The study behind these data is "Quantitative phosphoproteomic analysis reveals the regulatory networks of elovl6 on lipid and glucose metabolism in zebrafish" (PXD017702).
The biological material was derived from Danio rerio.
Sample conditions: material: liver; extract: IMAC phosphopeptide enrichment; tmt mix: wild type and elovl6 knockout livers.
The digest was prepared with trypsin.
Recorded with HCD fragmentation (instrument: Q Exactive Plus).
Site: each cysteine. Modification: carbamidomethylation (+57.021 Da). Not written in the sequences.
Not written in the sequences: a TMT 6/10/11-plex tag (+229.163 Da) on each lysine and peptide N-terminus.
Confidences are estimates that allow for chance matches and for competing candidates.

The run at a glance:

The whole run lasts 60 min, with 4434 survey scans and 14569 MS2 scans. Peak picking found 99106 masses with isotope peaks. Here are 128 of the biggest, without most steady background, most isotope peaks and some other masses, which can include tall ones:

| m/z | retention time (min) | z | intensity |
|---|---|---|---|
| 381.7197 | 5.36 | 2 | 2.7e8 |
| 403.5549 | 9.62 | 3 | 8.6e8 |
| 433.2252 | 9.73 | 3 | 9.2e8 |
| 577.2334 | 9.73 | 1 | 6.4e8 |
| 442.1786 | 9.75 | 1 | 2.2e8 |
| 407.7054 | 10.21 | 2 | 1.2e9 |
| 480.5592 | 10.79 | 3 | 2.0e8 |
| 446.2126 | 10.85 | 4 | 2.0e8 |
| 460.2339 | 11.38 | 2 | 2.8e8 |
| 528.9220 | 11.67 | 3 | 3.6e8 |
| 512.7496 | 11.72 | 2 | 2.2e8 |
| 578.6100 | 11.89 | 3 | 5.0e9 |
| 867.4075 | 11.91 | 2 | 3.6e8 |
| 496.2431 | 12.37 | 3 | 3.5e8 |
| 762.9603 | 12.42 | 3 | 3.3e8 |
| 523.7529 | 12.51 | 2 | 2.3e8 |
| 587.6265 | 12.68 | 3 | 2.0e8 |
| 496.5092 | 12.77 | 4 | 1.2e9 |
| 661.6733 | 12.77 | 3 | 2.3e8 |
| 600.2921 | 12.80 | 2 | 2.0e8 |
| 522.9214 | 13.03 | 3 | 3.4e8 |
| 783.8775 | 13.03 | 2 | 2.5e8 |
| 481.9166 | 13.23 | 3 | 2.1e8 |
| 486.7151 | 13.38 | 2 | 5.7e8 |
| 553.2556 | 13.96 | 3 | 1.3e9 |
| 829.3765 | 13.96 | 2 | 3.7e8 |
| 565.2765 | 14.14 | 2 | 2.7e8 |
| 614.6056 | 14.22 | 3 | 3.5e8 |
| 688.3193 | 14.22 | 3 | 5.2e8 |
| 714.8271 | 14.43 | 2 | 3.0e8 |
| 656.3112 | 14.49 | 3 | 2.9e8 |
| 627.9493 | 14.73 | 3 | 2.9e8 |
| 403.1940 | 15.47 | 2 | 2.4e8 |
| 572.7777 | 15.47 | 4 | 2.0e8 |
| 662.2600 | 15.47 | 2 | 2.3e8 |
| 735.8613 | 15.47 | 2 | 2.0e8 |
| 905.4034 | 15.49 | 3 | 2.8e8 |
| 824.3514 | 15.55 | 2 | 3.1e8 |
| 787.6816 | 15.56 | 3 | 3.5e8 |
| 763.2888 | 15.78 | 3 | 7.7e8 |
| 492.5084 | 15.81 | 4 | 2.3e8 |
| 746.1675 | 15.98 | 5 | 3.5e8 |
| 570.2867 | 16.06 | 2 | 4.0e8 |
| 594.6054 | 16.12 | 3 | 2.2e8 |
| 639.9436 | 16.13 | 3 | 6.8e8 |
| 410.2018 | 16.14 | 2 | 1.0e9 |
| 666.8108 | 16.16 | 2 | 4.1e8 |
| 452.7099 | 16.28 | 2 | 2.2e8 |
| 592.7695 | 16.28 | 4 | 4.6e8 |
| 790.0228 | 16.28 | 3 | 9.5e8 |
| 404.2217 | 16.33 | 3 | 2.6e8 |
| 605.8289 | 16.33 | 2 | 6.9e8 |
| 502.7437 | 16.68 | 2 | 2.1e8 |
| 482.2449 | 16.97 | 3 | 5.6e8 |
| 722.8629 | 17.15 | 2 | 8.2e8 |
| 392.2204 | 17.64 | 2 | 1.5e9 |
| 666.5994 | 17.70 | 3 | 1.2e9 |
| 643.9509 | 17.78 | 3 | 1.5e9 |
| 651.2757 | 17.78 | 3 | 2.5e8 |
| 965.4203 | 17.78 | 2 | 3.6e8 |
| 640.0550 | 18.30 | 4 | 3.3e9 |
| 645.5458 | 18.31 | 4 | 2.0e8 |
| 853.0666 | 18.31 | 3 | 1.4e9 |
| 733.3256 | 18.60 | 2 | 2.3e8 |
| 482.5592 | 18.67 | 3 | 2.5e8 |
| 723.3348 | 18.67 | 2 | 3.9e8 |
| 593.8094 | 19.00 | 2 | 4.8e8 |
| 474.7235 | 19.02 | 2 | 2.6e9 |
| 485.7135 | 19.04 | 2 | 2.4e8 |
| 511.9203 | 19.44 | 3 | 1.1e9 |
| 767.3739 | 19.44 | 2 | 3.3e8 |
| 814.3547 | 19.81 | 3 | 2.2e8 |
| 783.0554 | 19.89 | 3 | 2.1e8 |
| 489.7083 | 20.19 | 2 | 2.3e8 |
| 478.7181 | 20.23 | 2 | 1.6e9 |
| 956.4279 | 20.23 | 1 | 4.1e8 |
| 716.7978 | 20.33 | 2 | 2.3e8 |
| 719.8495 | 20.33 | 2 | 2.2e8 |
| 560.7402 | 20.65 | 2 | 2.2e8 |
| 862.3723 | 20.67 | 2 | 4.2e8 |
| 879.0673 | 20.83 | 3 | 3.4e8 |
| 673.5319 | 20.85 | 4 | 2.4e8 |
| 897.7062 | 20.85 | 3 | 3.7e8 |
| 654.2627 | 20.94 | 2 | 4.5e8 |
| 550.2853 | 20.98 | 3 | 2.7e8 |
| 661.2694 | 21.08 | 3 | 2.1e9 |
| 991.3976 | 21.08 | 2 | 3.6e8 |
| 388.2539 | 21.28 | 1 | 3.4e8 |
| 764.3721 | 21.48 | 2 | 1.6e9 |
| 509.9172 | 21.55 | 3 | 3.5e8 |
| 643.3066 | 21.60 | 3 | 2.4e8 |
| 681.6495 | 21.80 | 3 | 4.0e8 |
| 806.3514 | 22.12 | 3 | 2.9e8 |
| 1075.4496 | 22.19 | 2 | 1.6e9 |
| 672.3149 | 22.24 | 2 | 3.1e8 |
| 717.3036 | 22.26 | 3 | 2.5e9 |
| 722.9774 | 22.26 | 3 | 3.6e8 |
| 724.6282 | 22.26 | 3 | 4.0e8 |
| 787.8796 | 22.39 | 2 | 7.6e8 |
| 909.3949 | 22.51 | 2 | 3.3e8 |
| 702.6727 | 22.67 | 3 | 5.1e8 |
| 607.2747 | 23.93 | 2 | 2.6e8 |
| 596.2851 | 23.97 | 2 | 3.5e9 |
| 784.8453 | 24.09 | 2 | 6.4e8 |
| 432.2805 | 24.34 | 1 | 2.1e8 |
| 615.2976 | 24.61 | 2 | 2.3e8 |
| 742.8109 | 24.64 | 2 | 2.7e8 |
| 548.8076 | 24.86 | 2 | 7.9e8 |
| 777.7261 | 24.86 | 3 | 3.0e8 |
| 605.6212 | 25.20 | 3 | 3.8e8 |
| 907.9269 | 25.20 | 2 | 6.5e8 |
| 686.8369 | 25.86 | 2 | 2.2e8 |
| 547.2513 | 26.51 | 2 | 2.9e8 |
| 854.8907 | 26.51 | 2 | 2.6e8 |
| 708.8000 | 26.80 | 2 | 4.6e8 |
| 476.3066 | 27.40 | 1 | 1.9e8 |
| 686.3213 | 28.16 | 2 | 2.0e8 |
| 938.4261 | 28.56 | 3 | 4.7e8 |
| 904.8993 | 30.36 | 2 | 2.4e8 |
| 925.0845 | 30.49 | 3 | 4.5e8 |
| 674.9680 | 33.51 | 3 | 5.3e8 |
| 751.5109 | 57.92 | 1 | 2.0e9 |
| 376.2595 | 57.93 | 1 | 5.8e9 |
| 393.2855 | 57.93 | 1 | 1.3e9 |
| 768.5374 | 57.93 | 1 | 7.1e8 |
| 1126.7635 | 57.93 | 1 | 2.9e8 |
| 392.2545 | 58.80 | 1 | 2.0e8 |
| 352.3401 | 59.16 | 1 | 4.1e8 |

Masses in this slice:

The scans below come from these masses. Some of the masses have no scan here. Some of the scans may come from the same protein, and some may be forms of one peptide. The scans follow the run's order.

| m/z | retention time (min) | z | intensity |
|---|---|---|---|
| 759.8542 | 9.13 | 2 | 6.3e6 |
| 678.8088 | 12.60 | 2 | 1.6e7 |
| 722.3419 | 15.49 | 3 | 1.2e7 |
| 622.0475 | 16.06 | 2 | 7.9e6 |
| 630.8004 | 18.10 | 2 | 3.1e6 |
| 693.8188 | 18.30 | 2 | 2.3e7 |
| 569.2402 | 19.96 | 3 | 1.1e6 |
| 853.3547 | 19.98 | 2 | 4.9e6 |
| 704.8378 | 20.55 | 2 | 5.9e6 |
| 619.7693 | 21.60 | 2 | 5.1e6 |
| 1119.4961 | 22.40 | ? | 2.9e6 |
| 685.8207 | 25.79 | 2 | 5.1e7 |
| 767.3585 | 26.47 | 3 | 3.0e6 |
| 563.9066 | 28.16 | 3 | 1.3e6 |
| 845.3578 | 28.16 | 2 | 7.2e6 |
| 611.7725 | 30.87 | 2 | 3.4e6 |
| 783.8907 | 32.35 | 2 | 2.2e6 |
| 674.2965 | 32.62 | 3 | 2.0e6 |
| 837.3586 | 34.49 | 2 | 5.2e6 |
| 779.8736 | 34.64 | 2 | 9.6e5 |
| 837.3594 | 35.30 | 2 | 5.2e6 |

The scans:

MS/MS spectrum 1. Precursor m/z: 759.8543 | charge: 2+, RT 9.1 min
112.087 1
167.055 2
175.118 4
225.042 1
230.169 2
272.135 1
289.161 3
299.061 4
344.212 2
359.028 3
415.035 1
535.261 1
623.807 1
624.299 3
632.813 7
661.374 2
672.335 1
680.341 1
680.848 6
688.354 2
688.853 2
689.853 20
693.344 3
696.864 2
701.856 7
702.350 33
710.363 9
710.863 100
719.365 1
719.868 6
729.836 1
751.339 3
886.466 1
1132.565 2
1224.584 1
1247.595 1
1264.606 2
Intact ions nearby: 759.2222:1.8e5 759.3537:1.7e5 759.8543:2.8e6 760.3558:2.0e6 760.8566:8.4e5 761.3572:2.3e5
Peptide call: NSQGNRYT(ph)NR
Match confidence: 0.60
Other candidates: other 0.40
Explained peaks:
y1 +R 175.118
y2 +N 289.161
b1 +N 344.212
b6 886.466
y2-NH3 272.135
y4-H3PO4 535.261
b8-H3PO4 1132.565
b9-H3PO4++ 623.807
precursor-H3PO4++ 710.863
precursor-NH3++ 751.339
immonium R-NH3 112.087
whole tag 230.169

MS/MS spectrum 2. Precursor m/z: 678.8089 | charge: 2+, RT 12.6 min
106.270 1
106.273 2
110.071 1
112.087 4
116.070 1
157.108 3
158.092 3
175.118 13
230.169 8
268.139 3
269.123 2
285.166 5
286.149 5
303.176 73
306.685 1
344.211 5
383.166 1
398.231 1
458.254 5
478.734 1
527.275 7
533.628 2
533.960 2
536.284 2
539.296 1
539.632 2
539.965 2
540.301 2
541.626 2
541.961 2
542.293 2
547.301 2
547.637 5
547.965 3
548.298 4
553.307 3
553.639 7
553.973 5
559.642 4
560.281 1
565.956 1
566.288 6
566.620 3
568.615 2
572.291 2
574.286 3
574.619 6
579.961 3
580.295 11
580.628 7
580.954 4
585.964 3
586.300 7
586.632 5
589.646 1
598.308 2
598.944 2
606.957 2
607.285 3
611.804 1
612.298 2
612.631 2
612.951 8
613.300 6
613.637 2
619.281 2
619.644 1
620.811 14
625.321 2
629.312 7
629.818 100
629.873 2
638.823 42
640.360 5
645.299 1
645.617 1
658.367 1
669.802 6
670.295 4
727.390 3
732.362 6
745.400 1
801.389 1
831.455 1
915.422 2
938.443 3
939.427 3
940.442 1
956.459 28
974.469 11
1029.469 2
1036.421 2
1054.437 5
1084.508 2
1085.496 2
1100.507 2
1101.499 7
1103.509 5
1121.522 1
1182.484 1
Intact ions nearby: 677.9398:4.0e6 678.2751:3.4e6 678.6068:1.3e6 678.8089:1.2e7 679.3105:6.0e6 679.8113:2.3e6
Peptide call: NNS(ph)LSNDQR
Match confidence: 0.98
Explained peaks:
y1 +R 175.118
y2 +Q 303.176
y5 +SND 619.281
y6 +L 732.362
b1 +N 344.211
b2 +N 458.254
b7 1054.437
b8 +Q 1182.484
y1-H2O 157.108
y1-NH3 158.092
y2-H2O 285.166
y2-NH3 286.149
y7-H3PO4 801.389
y8-H3PO4 915.422
b3-H3PO4 527.275
b4-H3PO4 640.360
b5-H3PO4 727.390
b7-H3PO4 956.459
b7-H2O 1036.421
b8-H3PO4 1084.508
precursor-H3PO4++ 629.818
precursor-H2O++ 669.802
precursor-NH3++ 670.295
immonium R-NH3 112.087
whole tag 230.169

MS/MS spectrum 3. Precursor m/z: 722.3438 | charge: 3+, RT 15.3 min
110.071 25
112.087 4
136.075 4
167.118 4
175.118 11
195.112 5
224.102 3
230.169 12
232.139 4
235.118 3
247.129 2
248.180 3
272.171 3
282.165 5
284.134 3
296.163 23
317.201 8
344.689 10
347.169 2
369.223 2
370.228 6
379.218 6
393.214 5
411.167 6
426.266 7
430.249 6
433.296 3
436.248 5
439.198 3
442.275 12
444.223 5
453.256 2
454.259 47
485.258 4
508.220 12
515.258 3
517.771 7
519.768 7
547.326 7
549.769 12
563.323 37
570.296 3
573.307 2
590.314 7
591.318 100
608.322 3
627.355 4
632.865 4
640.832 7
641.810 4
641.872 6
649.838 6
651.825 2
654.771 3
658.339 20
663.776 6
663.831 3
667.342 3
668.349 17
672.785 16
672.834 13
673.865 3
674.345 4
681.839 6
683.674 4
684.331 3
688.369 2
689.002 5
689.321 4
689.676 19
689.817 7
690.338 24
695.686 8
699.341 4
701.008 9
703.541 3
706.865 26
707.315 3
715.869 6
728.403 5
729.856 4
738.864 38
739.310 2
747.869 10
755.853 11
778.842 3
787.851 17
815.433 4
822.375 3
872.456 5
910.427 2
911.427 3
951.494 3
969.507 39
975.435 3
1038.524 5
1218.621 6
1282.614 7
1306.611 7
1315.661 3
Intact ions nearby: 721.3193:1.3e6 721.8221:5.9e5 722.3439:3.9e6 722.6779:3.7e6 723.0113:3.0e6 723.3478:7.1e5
Peptide call: SHHPPPM(ox)S(ph)PGSTGQPLGR
Match confidence: 0.99
Explained peaks:
y1 +R 175.118
y2 +G 232.139
y4 +PL 442.275
y6 +GQ 627.355
y7 +T 728.403
y8 +S 815.433
y9 +G 872.456
y10 +P 969.507
y10++ 485.258
y15++ 787.851
b1 +S 317.201
b2 +H 454.259
b3 +H 591.318
b3++ 296.163
b4 +P 688.369
b4++ 344.689
b5++ +P 393.214
b7++ +PM(ox) 515.258
y10-H2O 951.494
y11-H3PO4 1038.524
y11-H3PO4++ 519.768
y13-H3PO4 1282.614
y13-H3PO4++ 641.810
y14-H3PO4++ 690.338
y15-H3PO4++ 738.864
y15-CH4SO++ 755.853
y15-H2O++ 778.842
b2-H2O 436.248
b3-H2O 573.307
b8-H3PO4++ 549.769
a2 426.266
a3 563.323
precursor-H3PO4+++ 689.676
precursor-CH4SO+++ 701.008
internal PP-CO 167.118
internal PP 195.112
internal HP 235.118
internal PPPM(ox) 439.198
immonium H 110.071
immonium R-NH3 112.087
whole tag 230.169

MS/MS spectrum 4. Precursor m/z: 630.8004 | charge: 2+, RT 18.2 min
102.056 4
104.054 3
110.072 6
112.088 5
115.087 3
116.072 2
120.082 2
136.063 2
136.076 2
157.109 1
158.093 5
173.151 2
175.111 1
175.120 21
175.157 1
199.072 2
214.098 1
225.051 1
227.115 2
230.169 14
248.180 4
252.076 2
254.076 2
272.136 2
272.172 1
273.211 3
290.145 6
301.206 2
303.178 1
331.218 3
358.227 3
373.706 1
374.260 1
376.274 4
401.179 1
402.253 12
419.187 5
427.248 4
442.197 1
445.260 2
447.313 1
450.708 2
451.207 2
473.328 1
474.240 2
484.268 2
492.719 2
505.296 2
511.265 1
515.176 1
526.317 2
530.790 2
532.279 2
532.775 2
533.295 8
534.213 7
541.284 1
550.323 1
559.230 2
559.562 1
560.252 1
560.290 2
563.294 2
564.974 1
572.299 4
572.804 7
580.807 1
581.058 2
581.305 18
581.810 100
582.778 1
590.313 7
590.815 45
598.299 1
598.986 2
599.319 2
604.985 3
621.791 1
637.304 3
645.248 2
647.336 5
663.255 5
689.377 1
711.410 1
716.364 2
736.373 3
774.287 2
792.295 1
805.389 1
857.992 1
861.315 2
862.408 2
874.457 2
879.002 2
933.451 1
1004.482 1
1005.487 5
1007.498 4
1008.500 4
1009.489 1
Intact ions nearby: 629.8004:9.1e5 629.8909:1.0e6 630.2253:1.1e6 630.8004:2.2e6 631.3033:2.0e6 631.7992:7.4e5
Peptide call: AGS(ph)VYGGAGGR
Match confidence: 0.95
Explained peaks:
y1 +R 175.120
y6 474.240
y7 +Y 637.304
y8 +V 736.373
b1 +A 301.206
b2 +G 358.227
y1-H2O 157.109
y1-NH3 158.093
y3-NH3 272.136
y9-H3PO4 805.389
y10-H3PO4 862.408
b3-H3PO4 427.248
b4-H3PO4 526.317
b5-H3PO4 689.377
b8-H3PO4 874.457
a1 273.211
precursor-H3PO4++ 581.810
precursor-H2O++ 621.791
immonium R-NH3 112.088
immonium Y 136.076
whole tag 230.169

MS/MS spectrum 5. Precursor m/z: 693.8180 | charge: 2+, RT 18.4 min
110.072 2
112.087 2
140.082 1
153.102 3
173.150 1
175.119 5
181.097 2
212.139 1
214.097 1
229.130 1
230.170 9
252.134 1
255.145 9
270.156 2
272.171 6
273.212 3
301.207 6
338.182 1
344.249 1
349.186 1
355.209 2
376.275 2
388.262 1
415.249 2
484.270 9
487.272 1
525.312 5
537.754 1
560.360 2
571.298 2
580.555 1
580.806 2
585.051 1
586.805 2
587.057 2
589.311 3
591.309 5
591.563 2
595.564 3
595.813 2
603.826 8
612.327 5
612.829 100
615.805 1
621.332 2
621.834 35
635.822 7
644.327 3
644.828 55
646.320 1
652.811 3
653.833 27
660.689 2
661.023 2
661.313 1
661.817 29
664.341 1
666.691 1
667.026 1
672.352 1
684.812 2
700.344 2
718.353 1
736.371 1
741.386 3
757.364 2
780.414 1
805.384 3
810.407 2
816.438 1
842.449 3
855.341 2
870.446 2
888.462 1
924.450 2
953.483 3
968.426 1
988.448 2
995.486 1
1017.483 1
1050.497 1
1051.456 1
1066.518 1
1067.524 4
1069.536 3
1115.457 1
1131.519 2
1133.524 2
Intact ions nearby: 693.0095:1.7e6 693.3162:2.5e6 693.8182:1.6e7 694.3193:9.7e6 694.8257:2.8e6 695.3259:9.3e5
Peptide call: ANS(ph)SEGLM(ox)PR
Match confidence: 0.98
Explained peaks:
y1 +R 175.119
y2 +P 272.171
y5 +GLM(ox) 589.311
y6 +E 718.353
y7 +S 805.384
b1 +A 301.207
b2 +N 415.249
b6 855.341
b7 +L 968.426
b8 +M(ox) 1115.457
y2-NH3 255.145
y3-CH4SO 355.209
y5-CH4SO 525.312
y7-CH4SO 741.386
y9-H3PO4 988.448
b3-H3PO4 484.270
b4-H3PO4 571.298
b5-H3PO4 700.344
b6-H3PO4 757.364
b7-H3PO4 870.446
b8-H3PO4 1017.483
b8-CH4SO 1051.456
a1 273.212
precursor-H3PO4++ 644.828
precursor-CH4SO++ 661.817
precursor-H2O++ 684.812
immonium R-NH3 112.087
whole tag 230.170

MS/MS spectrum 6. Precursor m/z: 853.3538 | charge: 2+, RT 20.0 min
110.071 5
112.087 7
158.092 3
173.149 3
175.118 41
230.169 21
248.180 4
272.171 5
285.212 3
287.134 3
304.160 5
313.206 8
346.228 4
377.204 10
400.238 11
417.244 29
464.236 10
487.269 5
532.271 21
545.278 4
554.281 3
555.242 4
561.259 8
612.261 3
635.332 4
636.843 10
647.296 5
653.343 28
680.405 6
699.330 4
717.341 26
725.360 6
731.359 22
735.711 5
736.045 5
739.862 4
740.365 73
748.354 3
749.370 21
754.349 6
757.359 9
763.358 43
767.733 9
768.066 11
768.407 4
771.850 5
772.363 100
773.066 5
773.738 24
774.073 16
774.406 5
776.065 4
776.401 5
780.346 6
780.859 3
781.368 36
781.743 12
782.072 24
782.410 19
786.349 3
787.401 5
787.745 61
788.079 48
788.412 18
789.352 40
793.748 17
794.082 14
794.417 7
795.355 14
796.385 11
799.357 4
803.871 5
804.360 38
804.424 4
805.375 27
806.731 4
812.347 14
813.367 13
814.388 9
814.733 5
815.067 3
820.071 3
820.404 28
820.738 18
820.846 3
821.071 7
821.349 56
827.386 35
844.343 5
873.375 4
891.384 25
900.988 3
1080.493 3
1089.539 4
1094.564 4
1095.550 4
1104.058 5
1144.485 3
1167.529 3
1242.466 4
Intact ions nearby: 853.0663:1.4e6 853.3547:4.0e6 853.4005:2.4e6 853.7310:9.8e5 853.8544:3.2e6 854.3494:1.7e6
Peptide call: M(ox)SPSS(ph)PM(ox)DDIER
Match confidence: 0.85
Other candidates: M(ox)SPS(ph)SPM(ox)DDIER 0.10
The peaks do not settle the modification site.
Explained peaks, taking the likeliest candidate:
y1 +R 175.118
y2 +E 304.160
y3 +I 417.244
y4 +D 532.271
y5 +D 647.296
y7 +PM(ox) 891.384
y10 +PSS(ph) 1242.466
b1 +M(ox) 377.204
b2 +S 464.236
y1-NH3 158.092
y2-NH3 287.134
y7-CH4SO 827.386
y7-H2O 873.375
y10-H3PO4 1144.485
b2-CH4SO 400.238
b5-H3PO4 717.341
b6-H3PO4 814.388
precursor-H3PO4++ 804.360
precursor-CH4SO++ 821.349
precursor-H2O++ 844.343
immonium R-NH3 112.087
whole tag 230.169

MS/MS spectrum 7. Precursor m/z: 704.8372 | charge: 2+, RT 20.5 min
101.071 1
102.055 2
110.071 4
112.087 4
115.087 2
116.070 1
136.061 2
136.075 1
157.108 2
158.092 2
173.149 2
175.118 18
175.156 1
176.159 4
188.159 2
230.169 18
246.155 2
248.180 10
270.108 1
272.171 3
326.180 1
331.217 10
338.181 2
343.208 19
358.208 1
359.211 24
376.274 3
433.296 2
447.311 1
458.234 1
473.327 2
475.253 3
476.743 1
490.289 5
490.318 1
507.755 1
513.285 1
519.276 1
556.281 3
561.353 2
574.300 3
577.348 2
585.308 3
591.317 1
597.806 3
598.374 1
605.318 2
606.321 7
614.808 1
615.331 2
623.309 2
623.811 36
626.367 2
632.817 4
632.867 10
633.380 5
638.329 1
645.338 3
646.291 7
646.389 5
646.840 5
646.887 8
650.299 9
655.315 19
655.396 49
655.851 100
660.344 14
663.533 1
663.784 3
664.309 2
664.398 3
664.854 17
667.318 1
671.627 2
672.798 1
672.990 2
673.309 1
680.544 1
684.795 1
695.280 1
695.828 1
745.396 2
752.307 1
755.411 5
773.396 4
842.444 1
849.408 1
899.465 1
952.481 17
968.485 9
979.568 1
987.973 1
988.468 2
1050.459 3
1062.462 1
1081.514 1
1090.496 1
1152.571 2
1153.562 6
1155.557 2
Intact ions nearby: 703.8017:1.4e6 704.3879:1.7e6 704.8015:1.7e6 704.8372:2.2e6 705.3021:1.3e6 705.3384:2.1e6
Peptide call: EPGLESGS(ph)PAR
Match confidence: 0.99
Explained peaks:
y1 +R 175.118
y2 +A 246.155
y3 +P 343.208
y10 1050.459
b1 +E 359.211
b3 +PG 513.285
b4 +L 626.367
b5 +E 755.411
b6 +S 842.444
b7 +G 899.465
y1-H2O 157.108
y1-NH3 158.092
y3-NH3 326.180
y6-H3PO4 556.281
y10-H3PO4 952.481
y10-H3PO4++ 476.743
b8-H3PO4 968.485
a1 331.217
a4 598.374
precursor-H3PO4++ 655.851
precursor-H2O++ 695.828
immonium E 102.055
immonium R-NH3 112.087
whole tag 230.169

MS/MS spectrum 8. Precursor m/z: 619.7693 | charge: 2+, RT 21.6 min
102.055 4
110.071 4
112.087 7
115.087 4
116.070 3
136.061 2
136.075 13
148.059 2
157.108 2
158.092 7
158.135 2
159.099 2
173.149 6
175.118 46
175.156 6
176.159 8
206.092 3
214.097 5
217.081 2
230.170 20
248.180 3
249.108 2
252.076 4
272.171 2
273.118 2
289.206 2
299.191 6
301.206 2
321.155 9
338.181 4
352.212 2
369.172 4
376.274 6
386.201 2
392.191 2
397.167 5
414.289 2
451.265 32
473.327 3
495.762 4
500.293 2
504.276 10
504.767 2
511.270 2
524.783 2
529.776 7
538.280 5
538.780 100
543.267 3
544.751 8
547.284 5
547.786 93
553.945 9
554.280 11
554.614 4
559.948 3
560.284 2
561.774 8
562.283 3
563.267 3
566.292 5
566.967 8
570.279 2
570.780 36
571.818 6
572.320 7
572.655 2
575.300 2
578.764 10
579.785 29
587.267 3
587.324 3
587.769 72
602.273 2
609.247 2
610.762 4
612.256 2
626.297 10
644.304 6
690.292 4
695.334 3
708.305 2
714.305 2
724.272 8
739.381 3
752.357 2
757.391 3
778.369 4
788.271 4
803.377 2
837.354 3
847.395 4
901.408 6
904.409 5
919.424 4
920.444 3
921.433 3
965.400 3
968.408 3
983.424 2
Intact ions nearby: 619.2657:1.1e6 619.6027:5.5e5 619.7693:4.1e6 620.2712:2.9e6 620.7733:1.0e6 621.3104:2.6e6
Peptide call: S(ph)M(ox)EDLYR
Match confidence: 0.99
Explained peaks:
y1 +R 175.118
y2 +Y 338.181
y3 +L 451.265
y4 +D 566.292
y5 +E 695.334
b1 +S(ph) 397.167
b4 +M(ox)ED 788.271
y1-H2O 157.108
y1-NH3 158.092
y2-NH3 321.155
y6-CH4SO 778.369
b3-CH4SO 609.247
b4-H3PO4 690.292
b4-CH4SO 724.272
b5-H3PO4 803.377
b5-CH4SO 837.354
a1 369.172
precursor-H3PO4++ 570.780
precursor-CH4SO++ 587.769
precursor-H2O++ 610.762
immonium E 102.055
immonium R-NH3 112.087
immonium Y 136.075
whole tag 230.170

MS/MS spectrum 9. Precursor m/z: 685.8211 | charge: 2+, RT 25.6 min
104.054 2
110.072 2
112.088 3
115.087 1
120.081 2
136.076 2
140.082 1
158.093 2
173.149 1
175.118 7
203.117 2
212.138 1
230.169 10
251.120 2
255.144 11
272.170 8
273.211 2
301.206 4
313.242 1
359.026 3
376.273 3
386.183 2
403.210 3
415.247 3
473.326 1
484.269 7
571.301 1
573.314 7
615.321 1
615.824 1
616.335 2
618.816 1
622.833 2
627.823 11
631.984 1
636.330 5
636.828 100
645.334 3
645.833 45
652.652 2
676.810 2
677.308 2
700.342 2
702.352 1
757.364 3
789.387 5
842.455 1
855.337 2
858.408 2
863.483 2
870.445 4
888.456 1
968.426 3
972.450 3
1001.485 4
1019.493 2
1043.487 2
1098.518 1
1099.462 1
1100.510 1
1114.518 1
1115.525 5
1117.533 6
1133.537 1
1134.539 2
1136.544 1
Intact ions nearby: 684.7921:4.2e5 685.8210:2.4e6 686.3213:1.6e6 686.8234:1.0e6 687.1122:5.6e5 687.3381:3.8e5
Relative to scan 5, the neutral mass is about 15.99 Da lighter. The peaks in common include that scan's b1, b2, b6, b7, y1 and y2. Shifted by that mass: scan 5's b8 to 1099.462, y5 to 573.314, y6 to 702.352, y7 to 789.387.
Peptide call: ANS(ph)SEGLMPR
Match confidence: 0.99
Explained peaks:
y1 +R 175.118
y2 +P 272.170
y3 +M 403.210
y5 +GL 573.314
y6 +E 702.352
y7 +S 789.387
b1 +A 301.206
b2 +N 415.247
b6 855.337
b7 +L 968.426
b8 +M 1099.462
y1-NH3 158.093
y2-NH3 255.144
y3-NH3 386.183
y8-H3PO4 858.408
y9-H3PO4 972.450
b3-H3PO4 484.269
b4-H3PO4 571.301
b5-H3PO4 700.342
b6-H3PO4 757.364
b7-H3PO4 870.445
b8-H3PO4 1001.485
a1 273.211
precursor-H3PO4++ 636.828
precursor-H2O++ 676.810
precursor-NH3++ 677.308
immonium M 104.054
immonium R-NH3 112.088
whole tag 230.169

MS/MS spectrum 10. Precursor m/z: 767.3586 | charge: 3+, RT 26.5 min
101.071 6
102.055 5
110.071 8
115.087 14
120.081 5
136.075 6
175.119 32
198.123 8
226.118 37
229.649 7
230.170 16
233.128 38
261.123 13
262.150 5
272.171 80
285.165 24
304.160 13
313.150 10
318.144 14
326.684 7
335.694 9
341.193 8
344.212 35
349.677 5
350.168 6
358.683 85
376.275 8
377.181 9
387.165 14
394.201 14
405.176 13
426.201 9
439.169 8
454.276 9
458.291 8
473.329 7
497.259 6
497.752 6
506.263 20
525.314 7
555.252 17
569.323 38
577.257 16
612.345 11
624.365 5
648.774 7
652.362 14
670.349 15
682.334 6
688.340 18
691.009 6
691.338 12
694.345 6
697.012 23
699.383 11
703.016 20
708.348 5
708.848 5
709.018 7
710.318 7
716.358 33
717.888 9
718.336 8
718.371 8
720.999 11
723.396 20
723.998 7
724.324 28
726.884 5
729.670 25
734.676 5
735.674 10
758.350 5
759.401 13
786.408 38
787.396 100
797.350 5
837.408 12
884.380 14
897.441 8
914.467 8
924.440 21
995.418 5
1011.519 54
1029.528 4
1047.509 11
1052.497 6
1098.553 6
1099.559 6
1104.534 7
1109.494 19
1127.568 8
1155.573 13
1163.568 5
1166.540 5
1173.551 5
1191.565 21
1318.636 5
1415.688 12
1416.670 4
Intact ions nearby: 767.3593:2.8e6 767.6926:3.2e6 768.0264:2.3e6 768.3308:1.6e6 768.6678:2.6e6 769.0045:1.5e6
Peptide call: NPQM(ox)APYGSPQSSSALS(ph)PR
Match confidence: 0.99
Explained peaks:
y1 +R 175.119
y2 +P 272.171
y3 +S(ph) 439.169
y6 +SAL 710.318
y7 +S 797.350
y8 +S 884.380
y10 +PQ 1109.494
y10++ 555.252
b1 +N 344.212
b3 +PQ 569.323
b4 +M(ox) 716.358
b5 +A 787.396
b7 +PY 1047.509
b8 +G 1104.534
b9 +S 1191.565
b11 +PQ 1416.670
y3-H3PO4 341.193
y4-H3PO4 454.276
y5-H3PO4 525.314
y6-H3PO4 612.345
y7-H3PO4 699.383
y8-H3PO4 786.408
y9-H3PO4 914.467
y9-NH3 995.418
y10-H3PO4 1011.519
y10-H3PO4++ 506.263
y11-H3PO4 1098.553
y12-H3PO4 1155.573
y13-H3PO4 1318.636
y14-H3PO4 1415.688
y14-H3PO4++ 708.348
b4-CH4SO 652.362
b5-CH4SO 723.396
b9-CH4SO 1127.568
b9-H2O 1173.551
a5 759.401
a9 1163.568
internal PQ-CO 198.123
internal PQ 226.118
internal PY-CO 233.128
internal PY 261.123
internal SPQ 313.150
internal PYG 318.144
internal PYGS 405.176
immonium Q 101.071
immonium Y 136.075
whole tag 230.170
y14-H3PO4++ iso1 708.848
y11-H3PO4 iso1 1099.559

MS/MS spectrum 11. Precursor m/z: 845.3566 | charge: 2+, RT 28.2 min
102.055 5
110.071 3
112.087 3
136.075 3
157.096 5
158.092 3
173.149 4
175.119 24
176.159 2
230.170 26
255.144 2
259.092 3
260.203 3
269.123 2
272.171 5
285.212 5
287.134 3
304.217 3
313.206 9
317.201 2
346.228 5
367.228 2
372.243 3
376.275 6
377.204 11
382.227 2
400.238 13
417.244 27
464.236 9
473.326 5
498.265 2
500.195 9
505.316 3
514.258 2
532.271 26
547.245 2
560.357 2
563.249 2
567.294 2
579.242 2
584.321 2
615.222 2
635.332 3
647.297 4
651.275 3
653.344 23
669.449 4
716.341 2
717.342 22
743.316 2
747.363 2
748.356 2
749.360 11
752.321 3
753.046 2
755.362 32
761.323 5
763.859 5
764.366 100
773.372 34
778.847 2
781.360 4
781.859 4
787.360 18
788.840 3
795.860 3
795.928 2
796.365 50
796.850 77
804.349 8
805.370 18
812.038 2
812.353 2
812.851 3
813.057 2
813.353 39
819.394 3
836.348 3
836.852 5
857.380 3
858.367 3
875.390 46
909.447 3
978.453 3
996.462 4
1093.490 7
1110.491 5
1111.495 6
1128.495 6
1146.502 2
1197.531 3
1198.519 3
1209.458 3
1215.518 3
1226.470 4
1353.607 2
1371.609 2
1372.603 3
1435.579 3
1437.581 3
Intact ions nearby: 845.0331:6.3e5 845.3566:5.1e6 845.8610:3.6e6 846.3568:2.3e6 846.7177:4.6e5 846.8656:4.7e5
Compared with scan 6, the neutral mass is about 15.99 Da lighter. Recurring here: that scan's b1, b2, y1, y3, y4 and y5. Moved by the same mass: that scan's y7 to 875.390, y10 to 1226.470.
Peptide call: M(ox)SPSS(ph)PMDDIER
Match confidence: 0.95
Explained peaks:
y1 +R 175.119
y3 +IE 417.244
y4 +D 532.271
y5 +D 647.297
y7 +PM 875.390
y10 +PSS(ph) 1226.470
b1 +M(ox) 377.204
b2 +S 464.236
y1-NH3 158.092
y2-NH3 287.134
y4-H2O 514.258
y7-H2O 857.380
y7-NH3 858.367
y10-H3PO4 1128.495
y11-H3PO4 1215.518
b2-CH4SO 400.238
b4-CH4SO 584.321
b5-H3PO4 717.342
precursor-H3PO4++ 796.365
precursor-CH4SO++ 813.353
precursor-H2O++ 836.348
immonium E 102.055
immonium R-NH3 112.087
whole tag 230.170
precursor-H2O++ iso1 836.852

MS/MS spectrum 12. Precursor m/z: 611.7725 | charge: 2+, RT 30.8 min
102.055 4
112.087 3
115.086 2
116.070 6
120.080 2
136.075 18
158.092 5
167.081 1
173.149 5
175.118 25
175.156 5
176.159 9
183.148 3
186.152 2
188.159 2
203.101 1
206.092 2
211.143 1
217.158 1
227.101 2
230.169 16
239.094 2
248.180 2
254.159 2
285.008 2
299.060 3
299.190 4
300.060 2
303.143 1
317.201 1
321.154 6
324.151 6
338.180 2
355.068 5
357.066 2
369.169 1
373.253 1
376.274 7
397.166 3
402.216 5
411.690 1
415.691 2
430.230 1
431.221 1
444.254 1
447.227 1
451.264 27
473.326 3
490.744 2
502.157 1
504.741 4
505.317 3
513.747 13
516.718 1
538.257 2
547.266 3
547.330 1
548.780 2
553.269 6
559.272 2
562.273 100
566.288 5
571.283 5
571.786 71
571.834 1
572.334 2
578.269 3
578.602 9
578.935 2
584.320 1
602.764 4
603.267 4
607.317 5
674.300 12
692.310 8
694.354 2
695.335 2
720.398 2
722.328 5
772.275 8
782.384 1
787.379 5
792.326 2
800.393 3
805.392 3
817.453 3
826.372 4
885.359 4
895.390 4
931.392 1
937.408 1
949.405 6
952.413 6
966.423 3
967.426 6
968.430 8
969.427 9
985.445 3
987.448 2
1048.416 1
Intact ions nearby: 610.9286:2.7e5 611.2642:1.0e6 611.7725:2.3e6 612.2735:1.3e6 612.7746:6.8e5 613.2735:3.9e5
Compared with scan 8, the neutral mass is about 15.99 Da lighter. Recurring here: scan 8's b1, y1, y2, y3, y4 and y5. Shifted by that mass: that scan's b4 to 772.275.
Peptide call: S(ph)MEDLYR
Match confidence: 0.99
Explained peaks:
y1 +R 175.118
y2 +Y 338.180
y3 +L 451.264
y4 +D 566.288
y5 +E 695.335
y6 +M 826.372
b1 +S(ph) 397.166
b4 +MED 772.275
b5 +L 885.359
b6 +Y 1048.416
y1-NH3 158.092
y2-NH3 321.154
b2-H3PO4 430.230
b3-H3PO4 559.272
b4-H3PO4 674.300
b5-H3PO4 787.379
a1 369.169
precursor-H2O++ 602.764
immonium E 102.055
immonium R-NH3 112.087
immonium Y 136.075
whole tag 230.169
precursor-H2O++ iso1 603.267

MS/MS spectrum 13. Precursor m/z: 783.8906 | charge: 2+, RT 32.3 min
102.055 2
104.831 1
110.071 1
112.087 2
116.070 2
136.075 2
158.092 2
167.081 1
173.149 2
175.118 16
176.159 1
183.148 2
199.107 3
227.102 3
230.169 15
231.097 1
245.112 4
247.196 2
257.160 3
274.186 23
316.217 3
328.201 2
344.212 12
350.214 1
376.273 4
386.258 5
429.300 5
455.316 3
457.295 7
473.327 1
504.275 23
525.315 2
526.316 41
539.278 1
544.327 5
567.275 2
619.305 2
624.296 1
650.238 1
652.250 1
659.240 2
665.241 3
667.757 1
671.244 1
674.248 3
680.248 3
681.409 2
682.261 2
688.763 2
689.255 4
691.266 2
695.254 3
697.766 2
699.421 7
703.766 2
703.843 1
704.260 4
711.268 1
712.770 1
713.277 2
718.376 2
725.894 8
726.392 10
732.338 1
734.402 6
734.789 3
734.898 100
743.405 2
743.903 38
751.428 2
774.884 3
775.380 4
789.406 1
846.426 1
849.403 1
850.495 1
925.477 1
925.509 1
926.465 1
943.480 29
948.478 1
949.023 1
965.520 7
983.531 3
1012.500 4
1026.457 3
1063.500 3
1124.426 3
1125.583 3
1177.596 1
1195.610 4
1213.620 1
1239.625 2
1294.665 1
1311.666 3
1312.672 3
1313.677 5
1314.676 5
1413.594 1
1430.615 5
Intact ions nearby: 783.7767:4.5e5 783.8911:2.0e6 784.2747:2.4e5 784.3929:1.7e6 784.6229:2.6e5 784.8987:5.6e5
Peptide call: NLS(ph)PGAVDTEVR
Match confidence: 0.99
Explained peaks:
y1 +R 175.118
y2 +V 274.186
y4 +TE 504.275
y5 +D 619.305
y6 +V 718.376
y7 +A 789.406
y8 +G 846.426
y9 +P 943.480
b1 +N 344.212
b2 +L 457.295
b3 +S(ph) 624.296
b6 +PGA 849.403
b7 +V 948.478
b8 +D 1063.500
y1-NH3 158.092
y2-NH3 257.160
y9-H2O 925.477
y10-H3PO4 1012.500
y11-H3PO4 1125.583
b3-H3PO4 526.316
b6-H3PO4 751.428
b7-H3PO4 850.495
b8-H3PO4 965.520
b10-H3PO4 1195.610
a1 316.217
a2 429.300
precursor-H3PO4++ 734.898
precursor-H2O++ 774.884
precursor-NH3++ 775.380
internal TE 231.097
immonium E 102.055
immonium R-NH3 112.087
whole tag 230.169

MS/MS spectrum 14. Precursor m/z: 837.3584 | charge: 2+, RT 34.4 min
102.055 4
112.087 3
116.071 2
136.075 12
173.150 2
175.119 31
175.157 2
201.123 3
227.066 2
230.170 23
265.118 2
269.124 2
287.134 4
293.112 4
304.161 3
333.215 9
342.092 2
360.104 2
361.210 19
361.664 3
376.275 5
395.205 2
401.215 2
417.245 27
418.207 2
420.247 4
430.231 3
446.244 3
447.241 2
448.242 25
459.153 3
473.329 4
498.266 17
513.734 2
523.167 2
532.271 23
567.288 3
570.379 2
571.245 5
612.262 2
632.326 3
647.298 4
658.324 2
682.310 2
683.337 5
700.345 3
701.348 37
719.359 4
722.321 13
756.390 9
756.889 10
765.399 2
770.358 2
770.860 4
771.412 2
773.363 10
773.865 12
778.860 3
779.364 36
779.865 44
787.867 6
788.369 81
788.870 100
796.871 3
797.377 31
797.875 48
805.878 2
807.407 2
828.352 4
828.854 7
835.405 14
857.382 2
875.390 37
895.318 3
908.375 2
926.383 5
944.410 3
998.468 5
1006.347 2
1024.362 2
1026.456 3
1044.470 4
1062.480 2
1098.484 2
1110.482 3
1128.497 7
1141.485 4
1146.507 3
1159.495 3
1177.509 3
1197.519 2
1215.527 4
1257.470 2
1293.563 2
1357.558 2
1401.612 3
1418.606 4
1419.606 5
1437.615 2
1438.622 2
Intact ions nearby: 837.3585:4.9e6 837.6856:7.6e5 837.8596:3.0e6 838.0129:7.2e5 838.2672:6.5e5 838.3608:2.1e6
Compared with scan 11, this peptide measures about 16.00 Da lighter. Recurring here: that scan's y1, y3, y4, y5 and y7. Moved by the same mass: scan 11's b1 to 361.210, b2 to 448.242.
Peptide call: MSPSS(ph)PMDDIER
Match confidence: 0.99
Explained peaks:
y1 +R 175.119
y2 +E 304.161
y3 +I 417.245
y4 +D 532.271
y5 +D 647.298
y7 +PM 875.390
b1 +M 361.210
b2 +S 448.242
b4 +PS 632.326
b9 1257.470
y2-NH3 287.134
y7-H2O 857.382
y8-H3PO4 944.410
y10-H3PO4 1128.497
y11-H3PO4 1215.527
b2-H2O 430.231
b5-H3PO4 701.348
b8-H3PO4 1044.470
b9-H3PO4 1159.495
b11-H3PO4 1401.612
a1 333.215
a2 420.247
precursor-H3PO4++ 788.369
precursor-H2O++ 828.352
internal PMDD 459.153
immonium E 102.055
immonium R-NH3 112.087
whole tag 230.170
precursor-H3PO4++ iso1 788.870
precursor-H2O++ iso1 828.854

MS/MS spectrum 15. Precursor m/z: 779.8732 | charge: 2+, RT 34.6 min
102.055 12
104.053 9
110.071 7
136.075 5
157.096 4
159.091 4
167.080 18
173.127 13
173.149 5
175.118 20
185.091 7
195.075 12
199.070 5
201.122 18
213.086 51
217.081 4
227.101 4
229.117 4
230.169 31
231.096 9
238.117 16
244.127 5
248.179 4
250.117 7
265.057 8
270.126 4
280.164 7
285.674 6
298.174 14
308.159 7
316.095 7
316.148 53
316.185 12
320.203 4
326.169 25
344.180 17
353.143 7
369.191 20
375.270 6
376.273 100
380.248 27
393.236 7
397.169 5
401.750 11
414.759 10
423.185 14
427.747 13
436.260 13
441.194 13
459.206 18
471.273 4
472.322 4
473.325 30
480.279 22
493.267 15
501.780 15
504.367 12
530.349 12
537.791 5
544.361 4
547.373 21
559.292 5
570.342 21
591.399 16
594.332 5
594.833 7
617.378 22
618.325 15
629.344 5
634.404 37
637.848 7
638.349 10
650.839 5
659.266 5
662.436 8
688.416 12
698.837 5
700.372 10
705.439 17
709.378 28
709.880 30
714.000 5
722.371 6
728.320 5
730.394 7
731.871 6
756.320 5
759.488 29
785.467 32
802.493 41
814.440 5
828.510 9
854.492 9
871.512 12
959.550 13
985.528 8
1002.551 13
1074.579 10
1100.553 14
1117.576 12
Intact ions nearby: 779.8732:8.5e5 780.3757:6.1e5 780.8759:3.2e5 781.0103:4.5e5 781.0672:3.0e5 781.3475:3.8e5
Peptide call: unidentified

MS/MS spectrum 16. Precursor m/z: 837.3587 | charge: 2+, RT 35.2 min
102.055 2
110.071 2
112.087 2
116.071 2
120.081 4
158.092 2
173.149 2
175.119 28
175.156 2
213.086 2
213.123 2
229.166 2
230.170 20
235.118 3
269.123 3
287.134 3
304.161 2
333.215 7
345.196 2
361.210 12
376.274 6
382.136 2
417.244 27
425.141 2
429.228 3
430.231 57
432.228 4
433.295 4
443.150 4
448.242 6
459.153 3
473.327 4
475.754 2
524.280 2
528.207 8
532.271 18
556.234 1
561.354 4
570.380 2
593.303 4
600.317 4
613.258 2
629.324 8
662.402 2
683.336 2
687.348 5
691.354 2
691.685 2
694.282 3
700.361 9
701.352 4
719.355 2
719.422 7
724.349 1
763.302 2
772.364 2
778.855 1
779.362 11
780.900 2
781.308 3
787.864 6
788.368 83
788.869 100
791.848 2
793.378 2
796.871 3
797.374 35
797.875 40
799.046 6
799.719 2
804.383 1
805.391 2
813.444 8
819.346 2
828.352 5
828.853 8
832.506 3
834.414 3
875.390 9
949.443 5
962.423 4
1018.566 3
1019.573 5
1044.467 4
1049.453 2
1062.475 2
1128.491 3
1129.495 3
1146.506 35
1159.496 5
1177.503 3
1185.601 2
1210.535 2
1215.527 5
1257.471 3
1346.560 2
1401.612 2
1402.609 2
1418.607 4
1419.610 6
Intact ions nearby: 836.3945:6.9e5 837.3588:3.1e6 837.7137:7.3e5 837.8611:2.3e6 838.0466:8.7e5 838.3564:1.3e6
Same precursor as scan 14. A modification may sit on another residue here, which would move the fragments between the two sites. The peaks in common include scan 14's b1, b9, y1, y2, y3, y4 and y7.
Peptide call: MS(ph)PSSPMDDIER
Match confidence: 0.99
Explained peaks:
y1 +R 175.119
y2 +E 304.161
y3 +I 417.244
y4 +D 532.271
y7 +PMD 875.390
y8 +S 962.423
y9 +S 1049.453
y10 +P 1146.506
b1 +M 361.210
b2 +S(ph) 528.207
b9 1257.471
y1-NH3 158.092
y2-NH3 287.134
y10-H2O 1128.491
y11-H3PO4 1215.527
b2-H3PO4 430.231
b4-H2O 694.282
b5-H3PO4 701.352
b5-H2O 781.308
b8-H3PO4 1044.467
b9-H3PO4 1159.496
b11-H3PO4 1401.612
a1 333.215
precursor-H3PO4++ 788.368
precursor-H2O++ 828.352
internal PMDD 459.153
immonium E 102.055
immonium R-NH3 112.087
whole tag 230.170
precursor-H3PO4++ iso1 788.869
precursor-H2O++ iso1 828.853
y10-H2O iso1 1129.495
b11-H3PO4 iso1 1402.609

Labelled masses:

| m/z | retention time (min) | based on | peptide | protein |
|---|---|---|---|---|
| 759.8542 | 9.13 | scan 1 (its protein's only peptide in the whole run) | NSQGNRYT(ph)NR (uncertain) | cdk9, if the peptide is right (rests on one peptide) |
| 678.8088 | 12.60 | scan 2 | NNS(ph)LSNDQR | arhgap45a |
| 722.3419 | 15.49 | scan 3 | SHHPPPM(ox)S(ph)PGSTGQPLGR | arid1aa |
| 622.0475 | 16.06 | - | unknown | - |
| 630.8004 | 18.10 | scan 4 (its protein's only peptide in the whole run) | AGS(ph)VYGGAGGR | krt15 (or a close relative) (rests on one peptide) |
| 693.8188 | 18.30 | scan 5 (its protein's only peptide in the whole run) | ANS(ph)SEGLM(ox)PR | adcy6b (rests on one peptide) |
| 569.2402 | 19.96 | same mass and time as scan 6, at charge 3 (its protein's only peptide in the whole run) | M(ox)SPSS(ph)PM(ox)DDIER (site uncertain) | eaf2 (rests on one peptide) |
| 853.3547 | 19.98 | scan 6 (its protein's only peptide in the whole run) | M(ox)SPSS(ph)PM(ox)DDIER (site uncertain) | eaf2 (rests on one peptide) |
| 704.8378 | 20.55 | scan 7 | EPGLESGS(ph)PAR | arid1aa |
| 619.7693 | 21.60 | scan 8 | S(ph)M(ox)EDLYR | arhgap45a |
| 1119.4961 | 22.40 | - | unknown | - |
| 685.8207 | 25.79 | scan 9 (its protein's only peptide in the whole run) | ANS(ph)SEGLMPR | adcy6b (rests on one peptide) |
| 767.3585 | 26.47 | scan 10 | NPQM(ox)APYGSPQSSSALS(ph)PR | arid1aa |
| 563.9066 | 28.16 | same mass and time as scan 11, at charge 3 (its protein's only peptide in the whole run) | M(ox)SPSS(ph)PMDDIER | eaf2 (rests on one peptide) |
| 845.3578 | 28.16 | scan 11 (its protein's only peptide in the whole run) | M(ox)SPSS(ph)PMDDIER | eaf2 (rests on one peptide) |
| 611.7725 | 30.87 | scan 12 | S(ph)MEDLYR | arhgap45a |
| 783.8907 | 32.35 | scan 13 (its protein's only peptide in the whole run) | NLS(ph)PGAVDTEVR | copa (rests on one peptide) |
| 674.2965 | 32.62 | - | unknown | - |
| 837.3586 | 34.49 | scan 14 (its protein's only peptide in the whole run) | MSPSS(ph)PMDDIER | eaf2 (rests on one peptide) |
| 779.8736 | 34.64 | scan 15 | unknown | - |
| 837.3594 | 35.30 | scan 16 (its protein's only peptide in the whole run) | MS(ph)PSSPMDDIER | eaf2 (rests on one peptide) |

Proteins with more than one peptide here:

- Scans 2, 8 and 12: 2 peptides of Rho GTPase-activating protein 45 isoform X1 (arhgap45a, A0A8M1QL19). These scans cover residues 256-262 and 586-594 of its 1106 residues.
- Scans 3, 7 and 10: 3 peptides of AT-rich interactive domain-containing protein 1A isoform X1 (arid1aa, A0A8M9PDQ2). These scans cover residues 41-51, 281-298 and 720-738 of its 2280 residues.